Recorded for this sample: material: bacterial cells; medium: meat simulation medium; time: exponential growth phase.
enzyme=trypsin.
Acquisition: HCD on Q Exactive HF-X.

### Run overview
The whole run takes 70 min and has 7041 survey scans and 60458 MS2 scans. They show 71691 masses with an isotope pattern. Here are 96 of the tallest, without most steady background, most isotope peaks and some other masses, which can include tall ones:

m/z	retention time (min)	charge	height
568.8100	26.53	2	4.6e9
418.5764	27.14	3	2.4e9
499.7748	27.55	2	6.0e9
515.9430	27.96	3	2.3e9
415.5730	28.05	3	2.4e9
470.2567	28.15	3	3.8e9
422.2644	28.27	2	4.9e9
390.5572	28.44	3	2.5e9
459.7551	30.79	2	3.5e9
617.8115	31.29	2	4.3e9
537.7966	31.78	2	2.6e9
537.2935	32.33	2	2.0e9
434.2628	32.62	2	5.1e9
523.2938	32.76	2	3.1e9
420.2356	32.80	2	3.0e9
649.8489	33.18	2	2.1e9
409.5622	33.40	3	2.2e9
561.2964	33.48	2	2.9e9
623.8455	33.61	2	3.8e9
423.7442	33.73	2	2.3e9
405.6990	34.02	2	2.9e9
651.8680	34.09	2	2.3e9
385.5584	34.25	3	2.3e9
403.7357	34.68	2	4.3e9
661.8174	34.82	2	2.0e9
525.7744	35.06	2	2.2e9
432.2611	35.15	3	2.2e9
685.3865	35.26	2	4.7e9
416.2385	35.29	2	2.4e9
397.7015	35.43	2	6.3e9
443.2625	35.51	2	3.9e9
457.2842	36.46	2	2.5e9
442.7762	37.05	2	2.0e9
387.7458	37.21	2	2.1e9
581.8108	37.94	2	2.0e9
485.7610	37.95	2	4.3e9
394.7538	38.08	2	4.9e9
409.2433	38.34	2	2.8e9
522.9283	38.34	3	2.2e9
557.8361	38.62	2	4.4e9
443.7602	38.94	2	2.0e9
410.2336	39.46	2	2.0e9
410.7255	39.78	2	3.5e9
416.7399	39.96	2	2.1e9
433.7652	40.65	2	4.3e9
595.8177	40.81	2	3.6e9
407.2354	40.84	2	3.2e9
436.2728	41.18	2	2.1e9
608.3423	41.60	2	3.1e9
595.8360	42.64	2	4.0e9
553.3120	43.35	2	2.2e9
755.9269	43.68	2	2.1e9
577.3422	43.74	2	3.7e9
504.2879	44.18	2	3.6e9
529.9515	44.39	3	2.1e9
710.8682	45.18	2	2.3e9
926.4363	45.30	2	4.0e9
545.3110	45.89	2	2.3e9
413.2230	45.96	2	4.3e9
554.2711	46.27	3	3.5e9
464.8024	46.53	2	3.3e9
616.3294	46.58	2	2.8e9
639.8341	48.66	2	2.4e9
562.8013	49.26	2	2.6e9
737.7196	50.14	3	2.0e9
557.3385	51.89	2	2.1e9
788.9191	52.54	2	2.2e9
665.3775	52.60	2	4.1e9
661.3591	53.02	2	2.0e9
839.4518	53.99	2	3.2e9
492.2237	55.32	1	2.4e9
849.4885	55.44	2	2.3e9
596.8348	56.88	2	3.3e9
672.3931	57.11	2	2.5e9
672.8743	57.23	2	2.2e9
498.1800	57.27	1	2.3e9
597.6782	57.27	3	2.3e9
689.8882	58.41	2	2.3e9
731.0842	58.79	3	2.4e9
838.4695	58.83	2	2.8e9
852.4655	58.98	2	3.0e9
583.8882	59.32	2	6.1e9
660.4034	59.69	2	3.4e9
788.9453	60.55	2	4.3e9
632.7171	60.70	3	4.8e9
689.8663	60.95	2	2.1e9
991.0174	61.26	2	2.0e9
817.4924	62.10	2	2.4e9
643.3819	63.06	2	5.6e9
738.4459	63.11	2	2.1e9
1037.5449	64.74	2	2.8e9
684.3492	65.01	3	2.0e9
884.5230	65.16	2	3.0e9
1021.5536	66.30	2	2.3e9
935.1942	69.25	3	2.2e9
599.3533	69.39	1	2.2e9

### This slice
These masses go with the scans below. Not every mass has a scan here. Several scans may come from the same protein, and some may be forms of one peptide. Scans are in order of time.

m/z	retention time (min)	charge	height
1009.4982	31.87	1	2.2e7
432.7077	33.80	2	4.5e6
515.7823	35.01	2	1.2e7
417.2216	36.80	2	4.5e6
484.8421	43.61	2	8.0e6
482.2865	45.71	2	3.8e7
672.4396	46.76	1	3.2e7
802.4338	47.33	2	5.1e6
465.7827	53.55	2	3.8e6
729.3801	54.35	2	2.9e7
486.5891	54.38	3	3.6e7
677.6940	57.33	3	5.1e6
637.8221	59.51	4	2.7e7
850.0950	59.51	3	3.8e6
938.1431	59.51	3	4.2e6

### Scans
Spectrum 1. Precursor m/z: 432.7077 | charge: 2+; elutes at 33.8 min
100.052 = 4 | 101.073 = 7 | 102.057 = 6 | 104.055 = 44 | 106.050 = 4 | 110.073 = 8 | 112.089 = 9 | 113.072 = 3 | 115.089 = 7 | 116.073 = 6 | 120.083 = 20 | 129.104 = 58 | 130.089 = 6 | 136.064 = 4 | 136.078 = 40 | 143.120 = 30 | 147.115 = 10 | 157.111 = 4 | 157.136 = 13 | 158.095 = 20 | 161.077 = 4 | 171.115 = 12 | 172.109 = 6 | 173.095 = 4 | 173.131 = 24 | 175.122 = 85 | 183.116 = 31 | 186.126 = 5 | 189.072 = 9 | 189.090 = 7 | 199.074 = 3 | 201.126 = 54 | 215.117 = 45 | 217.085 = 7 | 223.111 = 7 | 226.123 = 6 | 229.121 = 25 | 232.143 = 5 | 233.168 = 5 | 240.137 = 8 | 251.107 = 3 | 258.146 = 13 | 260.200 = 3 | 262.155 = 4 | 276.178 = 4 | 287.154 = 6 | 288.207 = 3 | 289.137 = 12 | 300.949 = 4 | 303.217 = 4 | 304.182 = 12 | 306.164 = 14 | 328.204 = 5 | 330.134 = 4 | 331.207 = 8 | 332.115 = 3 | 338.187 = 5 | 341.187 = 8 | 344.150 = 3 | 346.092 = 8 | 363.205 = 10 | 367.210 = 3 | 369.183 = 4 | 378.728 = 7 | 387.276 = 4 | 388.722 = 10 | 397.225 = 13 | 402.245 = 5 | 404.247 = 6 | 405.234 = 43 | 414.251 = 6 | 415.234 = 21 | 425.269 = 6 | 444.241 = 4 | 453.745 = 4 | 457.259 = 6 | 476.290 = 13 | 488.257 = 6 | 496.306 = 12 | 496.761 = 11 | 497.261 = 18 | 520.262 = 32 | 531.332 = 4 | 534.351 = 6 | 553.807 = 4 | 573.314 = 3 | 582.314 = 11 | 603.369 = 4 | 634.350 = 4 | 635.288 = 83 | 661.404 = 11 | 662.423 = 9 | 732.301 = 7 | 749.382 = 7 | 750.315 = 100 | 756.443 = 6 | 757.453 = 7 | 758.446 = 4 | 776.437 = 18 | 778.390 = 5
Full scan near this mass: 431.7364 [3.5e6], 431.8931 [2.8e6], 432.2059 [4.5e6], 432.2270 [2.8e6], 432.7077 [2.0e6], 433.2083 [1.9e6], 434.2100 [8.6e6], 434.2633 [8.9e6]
Possible identities: not identified

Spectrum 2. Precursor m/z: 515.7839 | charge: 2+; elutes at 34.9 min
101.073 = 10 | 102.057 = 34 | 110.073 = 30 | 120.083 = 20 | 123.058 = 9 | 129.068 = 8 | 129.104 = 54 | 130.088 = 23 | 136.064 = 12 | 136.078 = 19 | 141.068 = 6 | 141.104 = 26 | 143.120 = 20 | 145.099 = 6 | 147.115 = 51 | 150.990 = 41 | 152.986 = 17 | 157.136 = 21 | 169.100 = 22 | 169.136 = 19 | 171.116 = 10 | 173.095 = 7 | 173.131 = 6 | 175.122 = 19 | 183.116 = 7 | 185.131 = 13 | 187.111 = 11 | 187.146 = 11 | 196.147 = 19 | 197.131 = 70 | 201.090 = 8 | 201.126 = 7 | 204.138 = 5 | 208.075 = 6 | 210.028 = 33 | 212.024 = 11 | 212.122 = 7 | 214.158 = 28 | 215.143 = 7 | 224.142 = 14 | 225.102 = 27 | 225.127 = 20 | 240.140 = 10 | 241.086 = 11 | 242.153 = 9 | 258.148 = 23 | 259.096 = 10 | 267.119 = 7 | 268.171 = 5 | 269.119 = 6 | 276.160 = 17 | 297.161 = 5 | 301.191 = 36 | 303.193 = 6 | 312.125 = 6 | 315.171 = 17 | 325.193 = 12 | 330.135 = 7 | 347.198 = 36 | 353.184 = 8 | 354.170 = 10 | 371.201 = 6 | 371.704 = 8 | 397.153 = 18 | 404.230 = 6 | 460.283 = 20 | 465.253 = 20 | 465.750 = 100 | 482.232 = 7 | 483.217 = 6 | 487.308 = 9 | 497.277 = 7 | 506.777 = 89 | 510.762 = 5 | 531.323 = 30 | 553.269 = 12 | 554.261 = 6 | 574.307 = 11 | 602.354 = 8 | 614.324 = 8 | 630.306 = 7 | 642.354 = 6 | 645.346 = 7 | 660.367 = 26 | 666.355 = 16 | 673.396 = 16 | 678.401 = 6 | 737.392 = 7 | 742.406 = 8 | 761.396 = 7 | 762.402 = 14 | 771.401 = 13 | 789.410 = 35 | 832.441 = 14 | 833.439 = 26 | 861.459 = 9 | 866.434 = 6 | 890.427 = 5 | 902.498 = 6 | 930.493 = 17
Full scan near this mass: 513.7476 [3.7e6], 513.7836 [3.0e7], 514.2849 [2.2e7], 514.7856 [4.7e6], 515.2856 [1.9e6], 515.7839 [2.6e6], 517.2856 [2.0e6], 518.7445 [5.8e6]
Possible identities:
* QLEEALAEK: 0.99
From: Uncharacterized protein (CNY62_07310, A0A1D2LG39)
Matched peaks: precursor-18(2+) (506.777); y1-18 (129.104); y1 (147.115); y3 (347.198); y7 (789.410); immonium E (102.057); y5 (531.323); a2 (214.158); y6 (660.367); y1-17 (130.088); y2-18 (258.148); b2-17 (225.127); y4 (460.283); y2 (276.160); b6-18 (666.355); b2-18 (224.142); y7-18 (771.401); b5-18 (553.269); b3-17 (354.170); a1 (101.073); b2 (242.153); b3-18 (353.184); int EEA (330.135); b7-18 (737.392); b4-18 (482.232); b8-18 (866.434); int EEA-18 (312.125); y8 (902.498); b4-17 (483.217); b3 (371.201); y6-18 (642.354)

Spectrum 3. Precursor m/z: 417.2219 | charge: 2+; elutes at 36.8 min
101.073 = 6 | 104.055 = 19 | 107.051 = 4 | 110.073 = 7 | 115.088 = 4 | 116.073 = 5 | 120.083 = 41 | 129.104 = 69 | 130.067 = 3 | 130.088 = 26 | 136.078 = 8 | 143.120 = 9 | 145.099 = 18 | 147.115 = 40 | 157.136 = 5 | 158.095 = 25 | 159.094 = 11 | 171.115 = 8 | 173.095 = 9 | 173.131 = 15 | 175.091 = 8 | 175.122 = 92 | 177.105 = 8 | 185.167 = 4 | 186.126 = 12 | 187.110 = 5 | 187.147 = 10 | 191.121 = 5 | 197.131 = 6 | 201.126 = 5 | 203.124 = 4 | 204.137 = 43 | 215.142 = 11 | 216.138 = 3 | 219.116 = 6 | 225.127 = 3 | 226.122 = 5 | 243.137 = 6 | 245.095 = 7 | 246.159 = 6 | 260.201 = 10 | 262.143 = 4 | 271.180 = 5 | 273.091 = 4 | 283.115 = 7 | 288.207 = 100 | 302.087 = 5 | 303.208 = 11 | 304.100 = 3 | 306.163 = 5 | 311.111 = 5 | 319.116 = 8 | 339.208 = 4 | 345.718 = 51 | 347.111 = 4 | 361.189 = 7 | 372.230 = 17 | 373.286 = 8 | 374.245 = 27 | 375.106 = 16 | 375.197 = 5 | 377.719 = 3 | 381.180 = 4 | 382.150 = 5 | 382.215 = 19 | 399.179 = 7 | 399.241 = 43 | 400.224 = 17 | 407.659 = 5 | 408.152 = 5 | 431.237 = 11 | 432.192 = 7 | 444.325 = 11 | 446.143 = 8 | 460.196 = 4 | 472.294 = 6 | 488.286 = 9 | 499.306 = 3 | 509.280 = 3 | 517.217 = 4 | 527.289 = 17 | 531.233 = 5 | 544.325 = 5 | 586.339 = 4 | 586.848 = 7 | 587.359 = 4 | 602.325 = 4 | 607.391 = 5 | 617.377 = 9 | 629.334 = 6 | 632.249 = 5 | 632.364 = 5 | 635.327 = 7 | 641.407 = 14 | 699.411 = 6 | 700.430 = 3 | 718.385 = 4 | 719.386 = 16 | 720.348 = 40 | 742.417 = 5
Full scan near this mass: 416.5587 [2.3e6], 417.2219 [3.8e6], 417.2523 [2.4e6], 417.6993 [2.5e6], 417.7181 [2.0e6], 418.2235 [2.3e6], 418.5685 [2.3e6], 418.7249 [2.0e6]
Possible identities: unassigned

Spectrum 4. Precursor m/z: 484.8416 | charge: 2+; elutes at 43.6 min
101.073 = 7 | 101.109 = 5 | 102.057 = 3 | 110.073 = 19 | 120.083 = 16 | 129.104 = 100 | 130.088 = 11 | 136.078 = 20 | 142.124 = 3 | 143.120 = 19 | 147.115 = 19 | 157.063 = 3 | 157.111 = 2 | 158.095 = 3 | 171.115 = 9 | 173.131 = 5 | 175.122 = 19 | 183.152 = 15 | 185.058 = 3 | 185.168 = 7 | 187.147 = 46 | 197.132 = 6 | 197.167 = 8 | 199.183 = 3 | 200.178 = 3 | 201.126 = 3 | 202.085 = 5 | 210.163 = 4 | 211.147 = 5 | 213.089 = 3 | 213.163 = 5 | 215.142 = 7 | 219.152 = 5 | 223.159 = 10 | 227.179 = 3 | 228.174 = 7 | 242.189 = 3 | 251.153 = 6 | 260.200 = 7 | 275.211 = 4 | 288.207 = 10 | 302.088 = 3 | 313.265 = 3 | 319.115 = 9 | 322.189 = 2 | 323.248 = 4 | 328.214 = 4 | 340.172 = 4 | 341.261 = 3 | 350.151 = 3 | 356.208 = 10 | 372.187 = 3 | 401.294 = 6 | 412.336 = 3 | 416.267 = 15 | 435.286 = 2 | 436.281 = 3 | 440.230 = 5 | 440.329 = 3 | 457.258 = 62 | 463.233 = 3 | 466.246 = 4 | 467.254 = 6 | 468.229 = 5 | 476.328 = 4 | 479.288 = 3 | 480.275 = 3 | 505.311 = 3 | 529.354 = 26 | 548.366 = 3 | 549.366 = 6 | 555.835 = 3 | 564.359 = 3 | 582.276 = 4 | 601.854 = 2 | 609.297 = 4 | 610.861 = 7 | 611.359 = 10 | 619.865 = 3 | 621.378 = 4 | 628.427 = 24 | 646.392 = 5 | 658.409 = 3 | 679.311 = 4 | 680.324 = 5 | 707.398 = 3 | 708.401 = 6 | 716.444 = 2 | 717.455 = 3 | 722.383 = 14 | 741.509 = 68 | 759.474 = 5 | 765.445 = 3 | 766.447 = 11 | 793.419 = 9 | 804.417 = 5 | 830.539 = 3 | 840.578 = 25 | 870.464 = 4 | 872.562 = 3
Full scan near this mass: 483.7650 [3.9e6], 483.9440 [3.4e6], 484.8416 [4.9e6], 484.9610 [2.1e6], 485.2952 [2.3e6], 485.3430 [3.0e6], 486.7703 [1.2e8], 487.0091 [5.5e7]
Possible identities:
* KVLVLGLAR: 0.99
From: UDP-N-acetylmuramoylalanine--D-glutamate ligase (murD, A0A1D2LHU6)
Matched peaks: y7 (741.509); y5 (529.354); y8 (840.578); y6 (628.427); y1 (175.122); y4 (416.267); b2 (228.174); b2-17 (211.147); a1 (101.109); precursor-17(2+) (476.328); b2-18 (210.163); b3-18 (323.248); y1-17 (158.095); b3 (341.261); b4 (440.329); a4 (412.336); a2 (200.178); a3 (313.265); y1-18 (157.111)

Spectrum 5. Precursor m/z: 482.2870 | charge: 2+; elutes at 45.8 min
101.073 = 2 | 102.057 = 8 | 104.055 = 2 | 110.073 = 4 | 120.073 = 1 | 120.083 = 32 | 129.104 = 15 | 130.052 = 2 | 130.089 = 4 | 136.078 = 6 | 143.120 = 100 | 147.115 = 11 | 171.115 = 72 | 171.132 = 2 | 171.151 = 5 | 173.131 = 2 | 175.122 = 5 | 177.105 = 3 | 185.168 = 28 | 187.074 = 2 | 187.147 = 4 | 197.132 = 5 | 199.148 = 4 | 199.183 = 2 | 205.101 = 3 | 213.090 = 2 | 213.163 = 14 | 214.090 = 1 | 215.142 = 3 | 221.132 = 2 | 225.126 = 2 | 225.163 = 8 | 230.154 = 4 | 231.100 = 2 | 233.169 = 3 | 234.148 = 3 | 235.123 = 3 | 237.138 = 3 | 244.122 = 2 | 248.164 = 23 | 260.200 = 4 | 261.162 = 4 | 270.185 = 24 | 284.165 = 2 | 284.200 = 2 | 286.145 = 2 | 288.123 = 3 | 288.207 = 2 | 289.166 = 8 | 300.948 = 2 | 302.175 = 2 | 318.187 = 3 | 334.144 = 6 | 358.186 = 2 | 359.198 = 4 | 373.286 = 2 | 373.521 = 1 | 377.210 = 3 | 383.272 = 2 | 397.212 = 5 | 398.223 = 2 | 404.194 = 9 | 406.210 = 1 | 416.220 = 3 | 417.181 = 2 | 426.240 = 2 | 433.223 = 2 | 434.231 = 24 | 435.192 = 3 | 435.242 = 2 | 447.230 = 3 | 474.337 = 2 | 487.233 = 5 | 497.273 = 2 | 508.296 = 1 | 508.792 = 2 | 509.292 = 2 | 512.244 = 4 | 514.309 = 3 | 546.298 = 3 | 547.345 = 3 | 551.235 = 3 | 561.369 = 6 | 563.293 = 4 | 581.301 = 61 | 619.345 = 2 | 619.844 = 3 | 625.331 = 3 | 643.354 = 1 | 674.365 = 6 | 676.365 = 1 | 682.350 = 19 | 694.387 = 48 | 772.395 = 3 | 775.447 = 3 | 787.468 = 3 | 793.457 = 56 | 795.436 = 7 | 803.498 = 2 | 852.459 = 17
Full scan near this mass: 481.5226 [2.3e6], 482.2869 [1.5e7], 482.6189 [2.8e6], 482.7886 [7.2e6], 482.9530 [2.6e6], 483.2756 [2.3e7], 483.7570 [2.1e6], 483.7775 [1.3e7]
Possible identities:
* AVVLFGETK: 0.99
From: UDP-N-acetylmuramoylalanine--D-glutamate ligase (murD, A0A1D2LHU6)
Matched peaks: a2 (143.120); b2 (171.115); y5 (581.301); y7 (793.457); y6 (694.387); immonium F (120.083); int VL-28 (185.168); b3 (270.185); y4 (434.231); y2 (248.164); y1-18 (129.104); int VL (213.163); y1 (147.115); immonium E (102.057); int FGE (334.144); int VV-28 (171.151); y2-18 (230.154); y3-18 (359.198); y1-17 (130.089); int LF (261.162); y5-18 (563.293); int VV (199.148); int FG (205.101); int LFGE (447.230); y3 (377.210); int LF-28 (233.169); int FGET (435.192); y4-18 (416.220); y7-18 (775.447); int FG-28 (177.105); int LFG (318.187); int GET (288.123); b4 (383.272); int ET-18 (213.090); int GE (187.074); int ET (231.100)
Another precursor seems to contribute: LGLGLDYSK, charge 2, m/z 483.28; its peaks: y2 (234.148); b3 (284.200); y3 (397.212); y4 (512.244); y5 (625.331); y6 (682.350); y7 (795.436); y8 (852.459)

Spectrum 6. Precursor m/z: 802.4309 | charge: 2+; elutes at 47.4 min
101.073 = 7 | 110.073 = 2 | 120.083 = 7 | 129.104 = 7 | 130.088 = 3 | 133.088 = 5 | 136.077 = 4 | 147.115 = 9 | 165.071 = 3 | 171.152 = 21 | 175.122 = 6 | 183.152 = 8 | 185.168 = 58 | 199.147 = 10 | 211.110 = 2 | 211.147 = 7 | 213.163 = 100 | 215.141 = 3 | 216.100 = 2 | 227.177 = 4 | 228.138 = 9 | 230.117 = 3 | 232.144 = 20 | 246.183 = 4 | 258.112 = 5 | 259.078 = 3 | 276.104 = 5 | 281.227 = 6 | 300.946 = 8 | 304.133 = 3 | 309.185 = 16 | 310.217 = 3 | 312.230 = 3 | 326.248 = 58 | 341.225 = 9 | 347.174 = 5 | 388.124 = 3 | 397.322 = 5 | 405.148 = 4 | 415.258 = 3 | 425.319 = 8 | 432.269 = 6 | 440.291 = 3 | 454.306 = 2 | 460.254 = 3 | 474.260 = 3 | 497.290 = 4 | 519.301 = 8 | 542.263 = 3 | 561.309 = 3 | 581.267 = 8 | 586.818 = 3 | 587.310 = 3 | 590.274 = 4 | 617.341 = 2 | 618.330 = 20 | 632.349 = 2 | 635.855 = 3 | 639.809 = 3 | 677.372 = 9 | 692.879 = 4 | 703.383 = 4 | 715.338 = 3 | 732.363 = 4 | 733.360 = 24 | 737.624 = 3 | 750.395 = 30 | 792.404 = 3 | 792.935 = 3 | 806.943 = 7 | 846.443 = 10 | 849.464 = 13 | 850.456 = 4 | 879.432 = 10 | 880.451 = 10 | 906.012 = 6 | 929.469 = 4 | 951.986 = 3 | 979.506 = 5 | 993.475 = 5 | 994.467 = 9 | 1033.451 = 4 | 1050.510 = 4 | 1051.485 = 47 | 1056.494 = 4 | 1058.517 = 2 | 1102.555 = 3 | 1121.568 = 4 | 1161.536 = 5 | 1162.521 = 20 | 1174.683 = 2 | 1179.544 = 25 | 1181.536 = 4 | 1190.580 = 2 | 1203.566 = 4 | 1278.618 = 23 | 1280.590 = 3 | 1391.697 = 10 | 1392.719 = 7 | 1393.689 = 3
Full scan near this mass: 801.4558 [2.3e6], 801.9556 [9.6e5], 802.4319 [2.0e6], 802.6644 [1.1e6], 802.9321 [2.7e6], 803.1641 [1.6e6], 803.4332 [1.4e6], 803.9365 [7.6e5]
Possible identities:
* VIIVQGDSDSASWVK: 0.99
From: Uncharacterized protein (CNY62_07310, A0A1D2LG39)
Matched peaks: b2 (213.163); b3 (326.248); a2 (185.168); y10 (1051.485); y11 (1179.544); y12 (1278.618); y11-17 (1162.521); y8 (879.432); y13 (1391.697); int IVQ (341.225); y6 (677.372); y9 (994.467); int VQ (228.138); y1 (147.115); y4 (519.301); b4 (425.319); y11-18(2+) (581.267); immonium Q (101.073); y1-18 (129.104); y3 (432.269); y11-18 (1161.536); a4 (397.322); y2 (246.183); y11(2+) (590.274); int II (227.177); y7 (792.404); y12(2+) (639.809); y1-17 (130.088); int IIVQ (454.306)

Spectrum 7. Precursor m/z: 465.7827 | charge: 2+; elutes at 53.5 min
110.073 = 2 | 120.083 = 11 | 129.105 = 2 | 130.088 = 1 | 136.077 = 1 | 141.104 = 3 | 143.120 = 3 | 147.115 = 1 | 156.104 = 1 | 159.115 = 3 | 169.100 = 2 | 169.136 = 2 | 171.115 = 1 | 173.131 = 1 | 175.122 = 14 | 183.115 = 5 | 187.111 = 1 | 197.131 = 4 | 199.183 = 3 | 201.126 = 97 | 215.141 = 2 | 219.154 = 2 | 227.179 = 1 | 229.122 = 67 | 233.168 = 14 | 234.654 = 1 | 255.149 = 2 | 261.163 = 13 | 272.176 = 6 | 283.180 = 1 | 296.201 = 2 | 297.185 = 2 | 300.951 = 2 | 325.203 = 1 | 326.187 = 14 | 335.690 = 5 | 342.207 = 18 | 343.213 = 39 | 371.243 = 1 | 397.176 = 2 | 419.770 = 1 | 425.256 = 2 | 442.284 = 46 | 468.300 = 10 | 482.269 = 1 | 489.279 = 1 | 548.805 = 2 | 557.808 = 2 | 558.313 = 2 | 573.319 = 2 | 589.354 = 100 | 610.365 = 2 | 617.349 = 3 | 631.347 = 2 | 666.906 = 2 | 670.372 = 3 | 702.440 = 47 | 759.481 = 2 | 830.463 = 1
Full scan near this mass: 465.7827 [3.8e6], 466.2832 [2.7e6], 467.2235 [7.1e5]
Possible identities:
* DLLFVPAR: 0.95
From: Uncharacterized protein (CNY62_07310, A0A1D2LG39)
Matched peaks: y5 (589.354); a2 (201.126); b2 (229.122); y6 (702.440); y4 (442.284); y3 (343.213); b3 (342.207); y3-17 (326.187); int LF-28 (233.168); y1 (175.122); int LF (261.163); immonium F (120.083); int VP (197.131); int LL-28 (199.183); int PA-28 (141.104); int PA (169.100); int VP-28 (169.136); y4-17 (425.256); y3-18 (325.203); b4 (489.279); int LL (227.179)

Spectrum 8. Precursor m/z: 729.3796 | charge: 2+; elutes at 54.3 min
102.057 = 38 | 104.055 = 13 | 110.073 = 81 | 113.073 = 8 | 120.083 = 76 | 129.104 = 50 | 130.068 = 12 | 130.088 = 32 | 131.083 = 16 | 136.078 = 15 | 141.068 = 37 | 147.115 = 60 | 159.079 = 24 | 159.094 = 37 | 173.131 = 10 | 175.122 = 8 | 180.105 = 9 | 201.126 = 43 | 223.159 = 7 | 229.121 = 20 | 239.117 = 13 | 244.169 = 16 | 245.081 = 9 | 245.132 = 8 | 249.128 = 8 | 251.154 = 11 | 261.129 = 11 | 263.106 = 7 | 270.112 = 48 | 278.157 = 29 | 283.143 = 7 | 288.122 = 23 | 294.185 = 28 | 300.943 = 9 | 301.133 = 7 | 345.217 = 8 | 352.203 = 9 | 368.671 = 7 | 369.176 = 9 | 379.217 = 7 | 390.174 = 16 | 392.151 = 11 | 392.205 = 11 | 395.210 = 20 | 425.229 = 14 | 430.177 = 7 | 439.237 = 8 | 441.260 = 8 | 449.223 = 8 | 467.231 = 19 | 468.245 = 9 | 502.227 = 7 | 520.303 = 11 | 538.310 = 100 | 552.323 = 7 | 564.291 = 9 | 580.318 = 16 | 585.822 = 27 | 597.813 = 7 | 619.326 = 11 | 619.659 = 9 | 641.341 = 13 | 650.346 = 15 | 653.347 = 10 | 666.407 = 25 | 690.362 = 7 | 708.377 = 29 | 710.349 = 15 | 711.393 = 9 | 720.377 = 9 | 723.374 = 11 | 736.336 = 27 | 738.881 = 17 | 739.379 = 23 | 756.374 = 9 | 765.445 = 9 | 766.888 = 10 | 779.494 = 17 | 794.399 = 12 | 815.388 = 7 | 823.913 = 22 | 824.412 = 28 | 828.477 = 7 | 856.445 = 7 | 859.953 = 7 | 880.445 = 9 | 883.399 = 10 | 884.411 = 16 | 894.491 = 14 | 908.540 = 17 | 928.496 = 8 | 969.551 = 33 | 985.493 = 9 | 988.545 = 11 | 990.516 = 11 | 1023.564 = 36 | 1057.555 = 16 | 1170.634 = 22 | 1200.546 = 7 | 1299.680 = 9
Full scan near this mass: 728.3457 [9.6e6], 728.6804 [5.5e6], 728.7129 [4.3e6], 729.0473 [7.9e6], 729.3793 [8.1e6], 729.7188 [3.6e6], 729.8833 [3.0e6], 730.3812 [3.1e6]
Possible identities:
* GTEFDELKPFFK: 0.99
From: UDP-N-acetylmuramoylalanine--D-glutamate ligase (murD, A0A1D2LHU6)
Matched peaks: y4 (538.310); immonium F (120.083); y1 (147.115); y1-18 (129.104); b3-18 (270.112); immonium E (102.057); b2-18 (141.068); y8 (1023.564); y1-17 (130.088); y2 (294.185); y9(2+) (585.822); y5 (666.407); b2 (159.079); b3 (288.122); y9 (1170.634); y6 (779.494); y7 (908.540); a2 (131.083); y10(2+) (650.346); y10-18(2+) (641.341); y4-18 (520.303); int PFF (392.205); int EFD (392.151); y10 (1299.680); precursor-18(2+) (720.377); y3 (441.260)
Another precursor seems to contribute: DLTHLQPANHYELNLFMK, charge 3, m/z 728.71; its peaks: b2 (229.121); y2 (278.157); y3 (425.229); b4 (467.231); b5 (580.318); b6 (708.377); y6 (765.445); y7 (894.491); b9 (990.516); y8 (1057.555)

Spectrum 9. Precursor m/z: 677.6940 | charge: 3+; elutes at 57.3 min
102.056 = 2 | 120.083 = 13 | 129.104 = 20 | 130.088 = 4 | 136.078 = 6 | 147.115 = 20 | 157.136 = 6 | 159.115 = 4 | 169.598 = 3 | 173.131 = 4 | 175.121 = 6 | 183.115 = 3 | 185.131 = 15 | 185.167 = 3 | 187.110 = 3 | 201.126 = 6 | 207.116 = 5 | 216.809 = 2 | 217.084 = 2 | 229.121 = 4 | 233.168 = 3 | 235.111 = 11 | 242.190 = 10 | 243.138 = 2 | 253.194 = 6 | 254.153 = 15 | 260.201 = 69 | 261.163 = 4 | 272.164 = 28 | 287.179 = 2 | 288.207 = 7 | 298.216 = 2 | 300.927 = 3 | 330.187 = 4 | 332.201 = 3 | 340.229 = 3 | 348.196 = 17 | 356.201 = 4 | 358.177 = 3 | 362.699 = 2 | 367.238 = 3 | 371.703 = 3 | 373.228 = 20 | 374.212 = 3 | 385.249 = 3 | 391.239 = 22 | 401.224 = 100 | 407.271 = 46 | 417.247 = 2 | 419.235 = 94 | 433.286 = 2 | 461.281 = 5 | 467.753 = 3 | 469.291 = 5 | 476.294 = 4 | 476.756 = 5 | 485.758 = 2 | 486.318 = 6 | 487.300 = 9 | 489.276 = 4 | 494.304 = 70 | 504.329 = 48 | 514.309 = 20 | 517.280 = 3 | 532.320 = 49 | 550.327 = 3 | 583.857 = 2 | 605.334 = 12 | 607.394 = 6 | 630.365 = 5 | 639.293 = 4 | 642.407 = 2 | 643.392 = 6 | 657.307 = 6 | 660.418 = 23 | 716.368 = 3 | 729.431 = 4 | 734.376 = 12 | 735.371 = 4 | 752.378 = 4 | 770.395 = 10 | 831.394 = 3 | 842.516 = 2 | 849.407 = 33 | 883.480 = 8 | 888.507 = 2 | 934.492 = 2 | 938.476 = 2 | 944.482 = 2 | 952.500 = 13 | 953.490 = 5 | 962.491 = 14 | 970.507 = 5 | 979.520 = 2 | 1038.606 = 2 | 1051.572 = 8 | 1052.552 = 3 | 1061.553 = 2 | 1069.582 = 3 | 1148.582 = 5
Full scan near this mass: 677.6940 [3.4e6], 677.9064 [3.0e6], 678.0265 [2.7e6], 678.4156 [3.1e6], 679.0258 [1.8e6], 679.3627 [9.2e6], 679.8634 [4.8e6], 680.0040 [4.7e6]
Possible identities:
* EVYHQLISVIDETSEIR: 0.99
From: Uncharacterized protein (CNY62_07310, A0A1D2LG39)
Matched peaks: y7 (849.407); y8 (962.491); b8-18 (952.500); y6 (734.376); y5 (605.334); b6 (770.395); b9-18 (1051.572); b7 (883.480); y2 (288.207); a2 (201.126); y1 (175.121); b5 (657.307); immonium Y (136.078); b8 (970.507); b8-18(2+) (476.756); b8-17 (953.490); b2 (229.121); b6-18 (752.378); b5-18 (639.293); b9-17 (1052.552); b9 (1069.582); y7-18 (831.394); y6-18 (716.368); a1 (102.056); y8-18 (944.482); b8(2+) (485.758); y9 (1061.553); y3 (417.247)

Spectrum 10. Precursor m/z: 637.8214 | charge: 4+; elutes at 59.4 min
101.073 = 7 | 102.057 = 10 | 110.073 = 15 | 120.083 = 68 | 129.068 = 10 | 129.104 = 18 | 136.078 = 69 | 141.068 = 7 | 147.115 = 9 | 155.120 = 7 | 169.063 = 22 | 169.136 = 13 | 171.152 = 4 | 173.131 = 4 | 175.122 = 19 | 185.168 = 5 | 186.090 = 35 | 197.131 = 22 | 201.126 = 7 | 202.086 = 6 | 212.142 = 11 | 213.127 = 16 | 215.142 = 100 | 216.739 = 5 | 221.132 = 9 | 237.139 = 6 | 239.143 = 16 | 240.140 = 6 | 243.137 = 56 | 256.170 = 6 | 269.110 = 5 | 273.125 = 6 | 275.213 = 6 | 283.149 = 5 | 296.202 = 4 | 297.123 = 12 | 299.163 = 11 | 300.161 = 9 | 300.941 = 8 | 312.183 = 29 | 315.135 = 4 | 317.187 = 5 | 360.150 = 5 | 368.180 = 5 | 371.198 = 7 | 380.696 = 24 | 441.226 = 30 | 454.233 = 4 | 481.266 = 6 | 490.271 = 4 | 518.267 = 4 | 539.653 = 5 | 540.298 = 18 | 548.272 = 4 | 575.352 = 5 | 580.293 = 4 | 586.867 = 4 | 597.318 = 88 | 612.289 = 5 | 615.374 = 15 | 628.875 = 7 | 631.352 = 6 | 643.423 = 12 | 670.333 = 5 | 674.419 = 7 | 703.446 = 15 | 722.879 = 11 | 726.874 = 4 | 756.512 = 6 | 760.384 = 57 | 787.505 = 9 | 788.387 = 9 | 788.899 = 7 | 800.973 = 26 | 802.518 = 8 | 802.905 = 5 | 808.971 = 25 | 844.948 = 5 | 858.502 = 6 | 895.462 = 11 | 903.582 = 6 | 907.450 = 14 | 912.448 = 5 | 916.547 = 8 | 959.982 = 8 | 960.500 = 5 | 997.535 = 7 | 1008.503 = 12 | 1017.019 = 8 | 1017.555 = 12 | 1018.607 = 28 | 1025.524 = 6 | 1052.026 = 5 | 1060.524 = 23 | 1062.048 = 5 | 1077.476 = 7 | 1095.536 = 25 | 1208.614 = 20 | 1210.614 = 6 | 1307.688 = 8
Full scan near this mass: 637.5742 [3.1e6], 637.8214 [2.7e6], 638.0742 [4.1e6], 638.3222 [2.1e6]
Possible identities:
* LEGQSNETIMHVLSTFYGVEHR selected as M+1: 0.98
From: UDP-N-acetylmuramoylalanine--D-glutamate ligase (murD, A0A1D2LHU6)
Matched peaks: a2 (215.142); y5 (597.318); immonium Y (136.078); immonium F (120.083); y6 (760.384); b2 (243.137); int GQ (186.090); y3 (441.226); y2 (312.183); y9 (1095.536); y6(2+) (380.696); y18(2+) (1060.524); y10 (1208.614); y1 (175.122); y4 (540.298); immonium H (110.073); y7 (907.450); y8 (1008.503); int EGQ-18 (297.123); y12(2+) (722.879); y15(2+) (895.462); y5(2+) (299.163); immonium E (102.057); b3 (300.161); y11 (1307.688); y16(2+) (959.982); y17(2+) (1017.019); int LS (201.126); immonium Q (101.073); int HV (237.139); int SN (202.086); int IMHV (481.266); int GQS (273.125); y18-17(2+) (1052.026); int MHV (368.180); y14(2+) (844.948); b12(2+) (670.333); int MH (269.110); b11-17(2+) (612.289); y7(2+) (454.233); b13(2+) (726.874); int EGQ (315.135); int LS-28 (173.131); y5-17 (580.293); y9(2+) (548.272)

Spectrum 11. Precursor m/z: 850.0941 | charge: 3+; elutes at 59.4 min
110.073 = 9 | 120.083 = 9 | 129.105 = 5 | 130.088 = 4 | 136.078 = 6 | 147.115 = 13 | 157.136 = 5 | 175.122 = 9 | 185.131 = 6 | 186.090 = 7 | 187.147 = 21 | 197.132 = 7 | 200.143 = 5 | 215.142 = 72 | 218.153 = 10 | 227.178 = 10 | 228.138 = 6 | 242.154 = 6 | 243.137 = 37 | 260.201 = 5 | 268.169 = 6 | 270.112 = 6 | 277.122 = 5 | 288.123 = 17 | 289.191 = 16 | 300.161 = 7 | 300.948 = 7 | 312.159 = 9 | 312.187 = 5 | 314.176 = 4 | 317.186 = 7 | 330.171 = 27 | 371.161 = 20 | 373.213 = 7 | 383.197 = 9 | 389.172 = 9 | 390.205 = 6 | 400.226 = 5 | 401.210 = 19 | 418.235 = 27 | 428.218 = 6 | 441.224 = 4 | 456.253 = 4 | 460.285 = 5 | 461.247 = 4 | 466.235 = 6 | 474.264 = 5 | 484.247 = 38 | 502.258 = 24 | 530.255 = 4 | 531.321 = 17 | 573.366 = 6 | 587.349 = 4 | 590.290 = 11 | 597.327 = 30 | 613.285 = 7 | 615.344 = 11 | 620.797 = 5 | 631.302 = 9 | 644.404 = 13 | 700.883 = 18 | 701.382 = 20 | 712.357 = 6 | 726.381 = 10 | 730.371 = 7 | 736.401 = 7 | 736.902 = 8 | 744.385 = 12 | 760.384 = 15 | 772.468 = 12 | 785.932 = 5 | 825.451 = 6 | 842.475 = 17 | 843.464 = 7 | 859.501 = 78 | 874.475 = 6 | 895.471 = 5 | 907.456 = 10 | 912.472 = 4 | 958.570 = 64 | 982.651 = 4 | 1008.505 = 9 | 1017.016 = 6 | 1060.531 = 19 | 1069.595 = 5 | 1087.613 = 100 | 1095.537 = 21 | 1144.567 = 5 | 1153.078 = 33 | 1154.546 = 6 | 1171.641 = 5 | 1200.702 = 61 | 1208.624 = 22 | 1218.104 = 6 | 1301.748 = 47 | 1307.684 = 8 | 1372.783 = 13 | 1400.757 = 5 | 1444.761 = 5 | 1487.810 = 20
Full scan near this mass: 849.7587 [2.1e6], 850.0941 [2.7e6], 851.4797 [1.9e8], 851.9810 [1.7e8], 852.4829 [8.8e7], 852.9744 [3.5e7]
Possible identities:
* LEGQSNETIMHVLSTFYGVEHR selected as M+1: 0.99
From: UDP-N-acetylmuramoylalanine--D-glutamate ligase (murD, A0A1D2LHU6)
Matched peaks: a2 (215.142); b2 (243.137); y20(2+) (1153.078); y10 (1208.624); y9 (1095.537); y18(2+) (1060.531); y6 (760.384); y7 (907.456); immonium F (120.083); y8 (1008.505); immonium H (110.073); y1 (175.122); y11 (1307.684); b3 (300.161); immonium Y (136.078); b4 (428.218); y17(2+) (1017.016); y20-17(2+) (1144.567); a4 (400.226); y15(2+) (895.471); y12 (1444.761); b11(2+) (620.797); y3 (441.224)

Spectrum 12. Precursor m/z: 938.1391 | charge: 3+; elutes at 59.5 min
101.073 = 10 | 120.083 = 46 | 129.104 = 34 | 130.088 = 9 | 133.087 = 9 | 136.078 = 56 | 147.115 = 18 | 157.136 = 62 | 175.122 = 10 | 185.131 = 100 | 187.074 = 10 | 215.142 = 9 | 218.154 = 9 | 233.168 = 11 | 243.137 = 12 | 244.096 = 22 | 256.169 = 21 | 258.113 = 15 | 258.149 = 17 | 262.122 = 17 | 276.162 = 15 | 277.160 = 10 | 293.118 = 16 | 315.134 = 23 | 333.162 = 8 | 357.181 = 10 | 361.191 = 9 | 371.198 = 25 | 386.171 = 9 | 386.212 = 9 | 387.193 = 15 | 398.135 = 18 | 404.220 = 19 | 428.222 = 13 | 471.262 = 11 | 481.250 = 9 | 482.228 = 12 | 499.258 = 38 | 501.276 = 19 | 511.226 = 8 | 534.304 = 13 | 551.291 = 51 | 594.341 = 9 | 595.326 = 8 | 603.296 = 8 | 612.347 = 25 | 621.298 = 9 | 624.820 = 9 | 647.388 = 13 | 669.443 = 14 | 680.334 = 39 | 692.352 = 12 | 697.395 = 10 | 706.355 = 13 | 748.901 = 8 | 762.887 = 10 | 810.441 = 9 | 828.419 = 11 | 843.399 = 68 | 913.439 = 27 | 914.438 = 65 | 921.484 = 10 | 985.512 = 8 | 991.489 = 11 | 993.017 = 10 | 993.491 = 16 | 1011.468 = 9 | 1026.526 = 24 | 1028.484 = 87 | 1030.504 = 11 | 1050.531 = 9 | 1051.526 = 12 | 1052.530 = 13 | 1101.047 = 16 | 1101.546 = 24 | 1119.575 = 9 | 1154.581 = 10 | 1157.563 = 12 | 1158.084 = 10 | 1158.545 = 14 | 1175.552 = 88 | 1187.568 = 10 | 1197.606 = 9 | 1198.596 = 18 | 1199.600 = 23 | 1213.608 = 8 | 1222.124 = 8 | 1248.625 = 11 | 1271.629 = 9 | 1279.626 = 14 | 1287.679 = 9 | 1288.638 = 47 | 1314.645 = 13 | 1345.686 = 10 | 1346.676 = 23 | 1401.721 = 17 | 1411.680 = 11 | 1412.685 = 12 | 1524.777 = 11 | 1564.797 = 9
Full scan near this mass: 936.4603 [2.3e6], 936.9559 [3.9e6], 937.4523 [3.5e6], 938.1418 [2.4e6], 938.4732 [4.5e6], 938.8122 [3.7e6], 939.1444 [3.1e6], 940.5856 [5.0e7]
Possible identities:
* LAADQITDYKEYLLFNAYEFQEK: 0.99
From: Uncharacterized protein (BTBSAS_10177, A0A1D2LF27)
Matched peaks: b2 (185.131); y9 (1175.552); y8 (1028.484); y6 (843.399); y7 (914.438); a2 (157.136); immonium Y (136.078); y4 (551.291); y10 (1288.638); immonium F (120.083); y5 (680.334); b5 (499.258); y1-18 (129.104); b4 (371.198); b6 (612.347); y17(2+) isotope (1101.546); int ADQ (315.134); int DQ (244.096); b3 (256.169); y3 (404.220); y1 (147.115); y2-18 (258.149); int FN (262.122); y11 (1401.721); y17(2+) (1101.047); int EY (293.118); int QE (258.113); y2 (276.162); y3-17 (387.193); int ADQI (428.222); y21(2+) (1314.645); b12(2+) (706.355); b5-17 (482.228); y11-18(2+) (692.352); b12 isotope (1412.685); b9 (991.489); b11 (1248.625); b13 (1524.777); a5 (471.262); b8 (828.419); b12 (1411.680); b13(2+) (762.887); int YL (277.160); int DQI (357.181); immonium Q (101.073); int AD (187.074); y12 (1564.797); int IT (215.142); y1-17 (130.088); y3-18 (386.212); b5-18 (481.250); b10 (1119.575); b11(2+) (624.820); int AADQ (386.171); int FNA (333.162); int AYEF (511.226); b17(2+) (985.512)

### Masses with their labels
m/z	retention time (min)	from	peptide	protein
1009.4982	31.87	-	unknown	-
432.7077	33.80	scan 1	unknown	-
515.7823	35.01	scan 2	QLEEALAEK	Uncharacterized protein (A0A1D2LG39)
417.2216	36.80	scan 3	unknown	-
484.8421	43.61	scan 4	KVLVLGLAR	murD
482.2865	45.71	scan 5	AVVLFGETK	murD
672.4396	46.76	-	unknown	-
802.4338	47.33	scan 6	VIIVQGDSDSASWVK	Uncharacterized protein (A0A1D2LG39)
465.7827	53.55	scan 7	DLLFVPAR	Uncharacterized protein (A0A1D2LG39)
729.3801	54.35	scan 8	GTEFDELKPFFK	murD
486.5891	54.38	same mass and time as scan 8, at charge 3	GTEFDELKPFFK	murD
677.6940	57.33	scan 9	EVYHQLISVIDETSEIR	Uncharacterized protein (A0A1D2LG39)
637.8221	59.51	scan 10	LEGQSNETIMHVLSTFYGVEHR selected as M+1	murD
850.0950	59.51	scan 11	LEGQSNETIMHVLSTFYGVEHR selected as M+1	murD
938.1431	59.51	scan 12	LAADQITDYKEYLLFNAYEFQEK	Uncharacterized protein (A0A1D2LF27)

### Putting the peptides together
- Scans 2, 6, 7 and 9: 4 peptides of Uncharacterized protein (CNY62_07310, A0A1D2LG39). These scans cover residues 79-104, 110-124 and 169-176 of its 341 residues.
- Scans 4, 5, 8, 10 and 11: 4 peptides of UDP-N-acetylmuramoylalanine--D-glutamate ligase (murD, A0A1D2LHU6). These scans cover residues 11-19, 293-314, 359-370 and 374-382 of its 450 residues.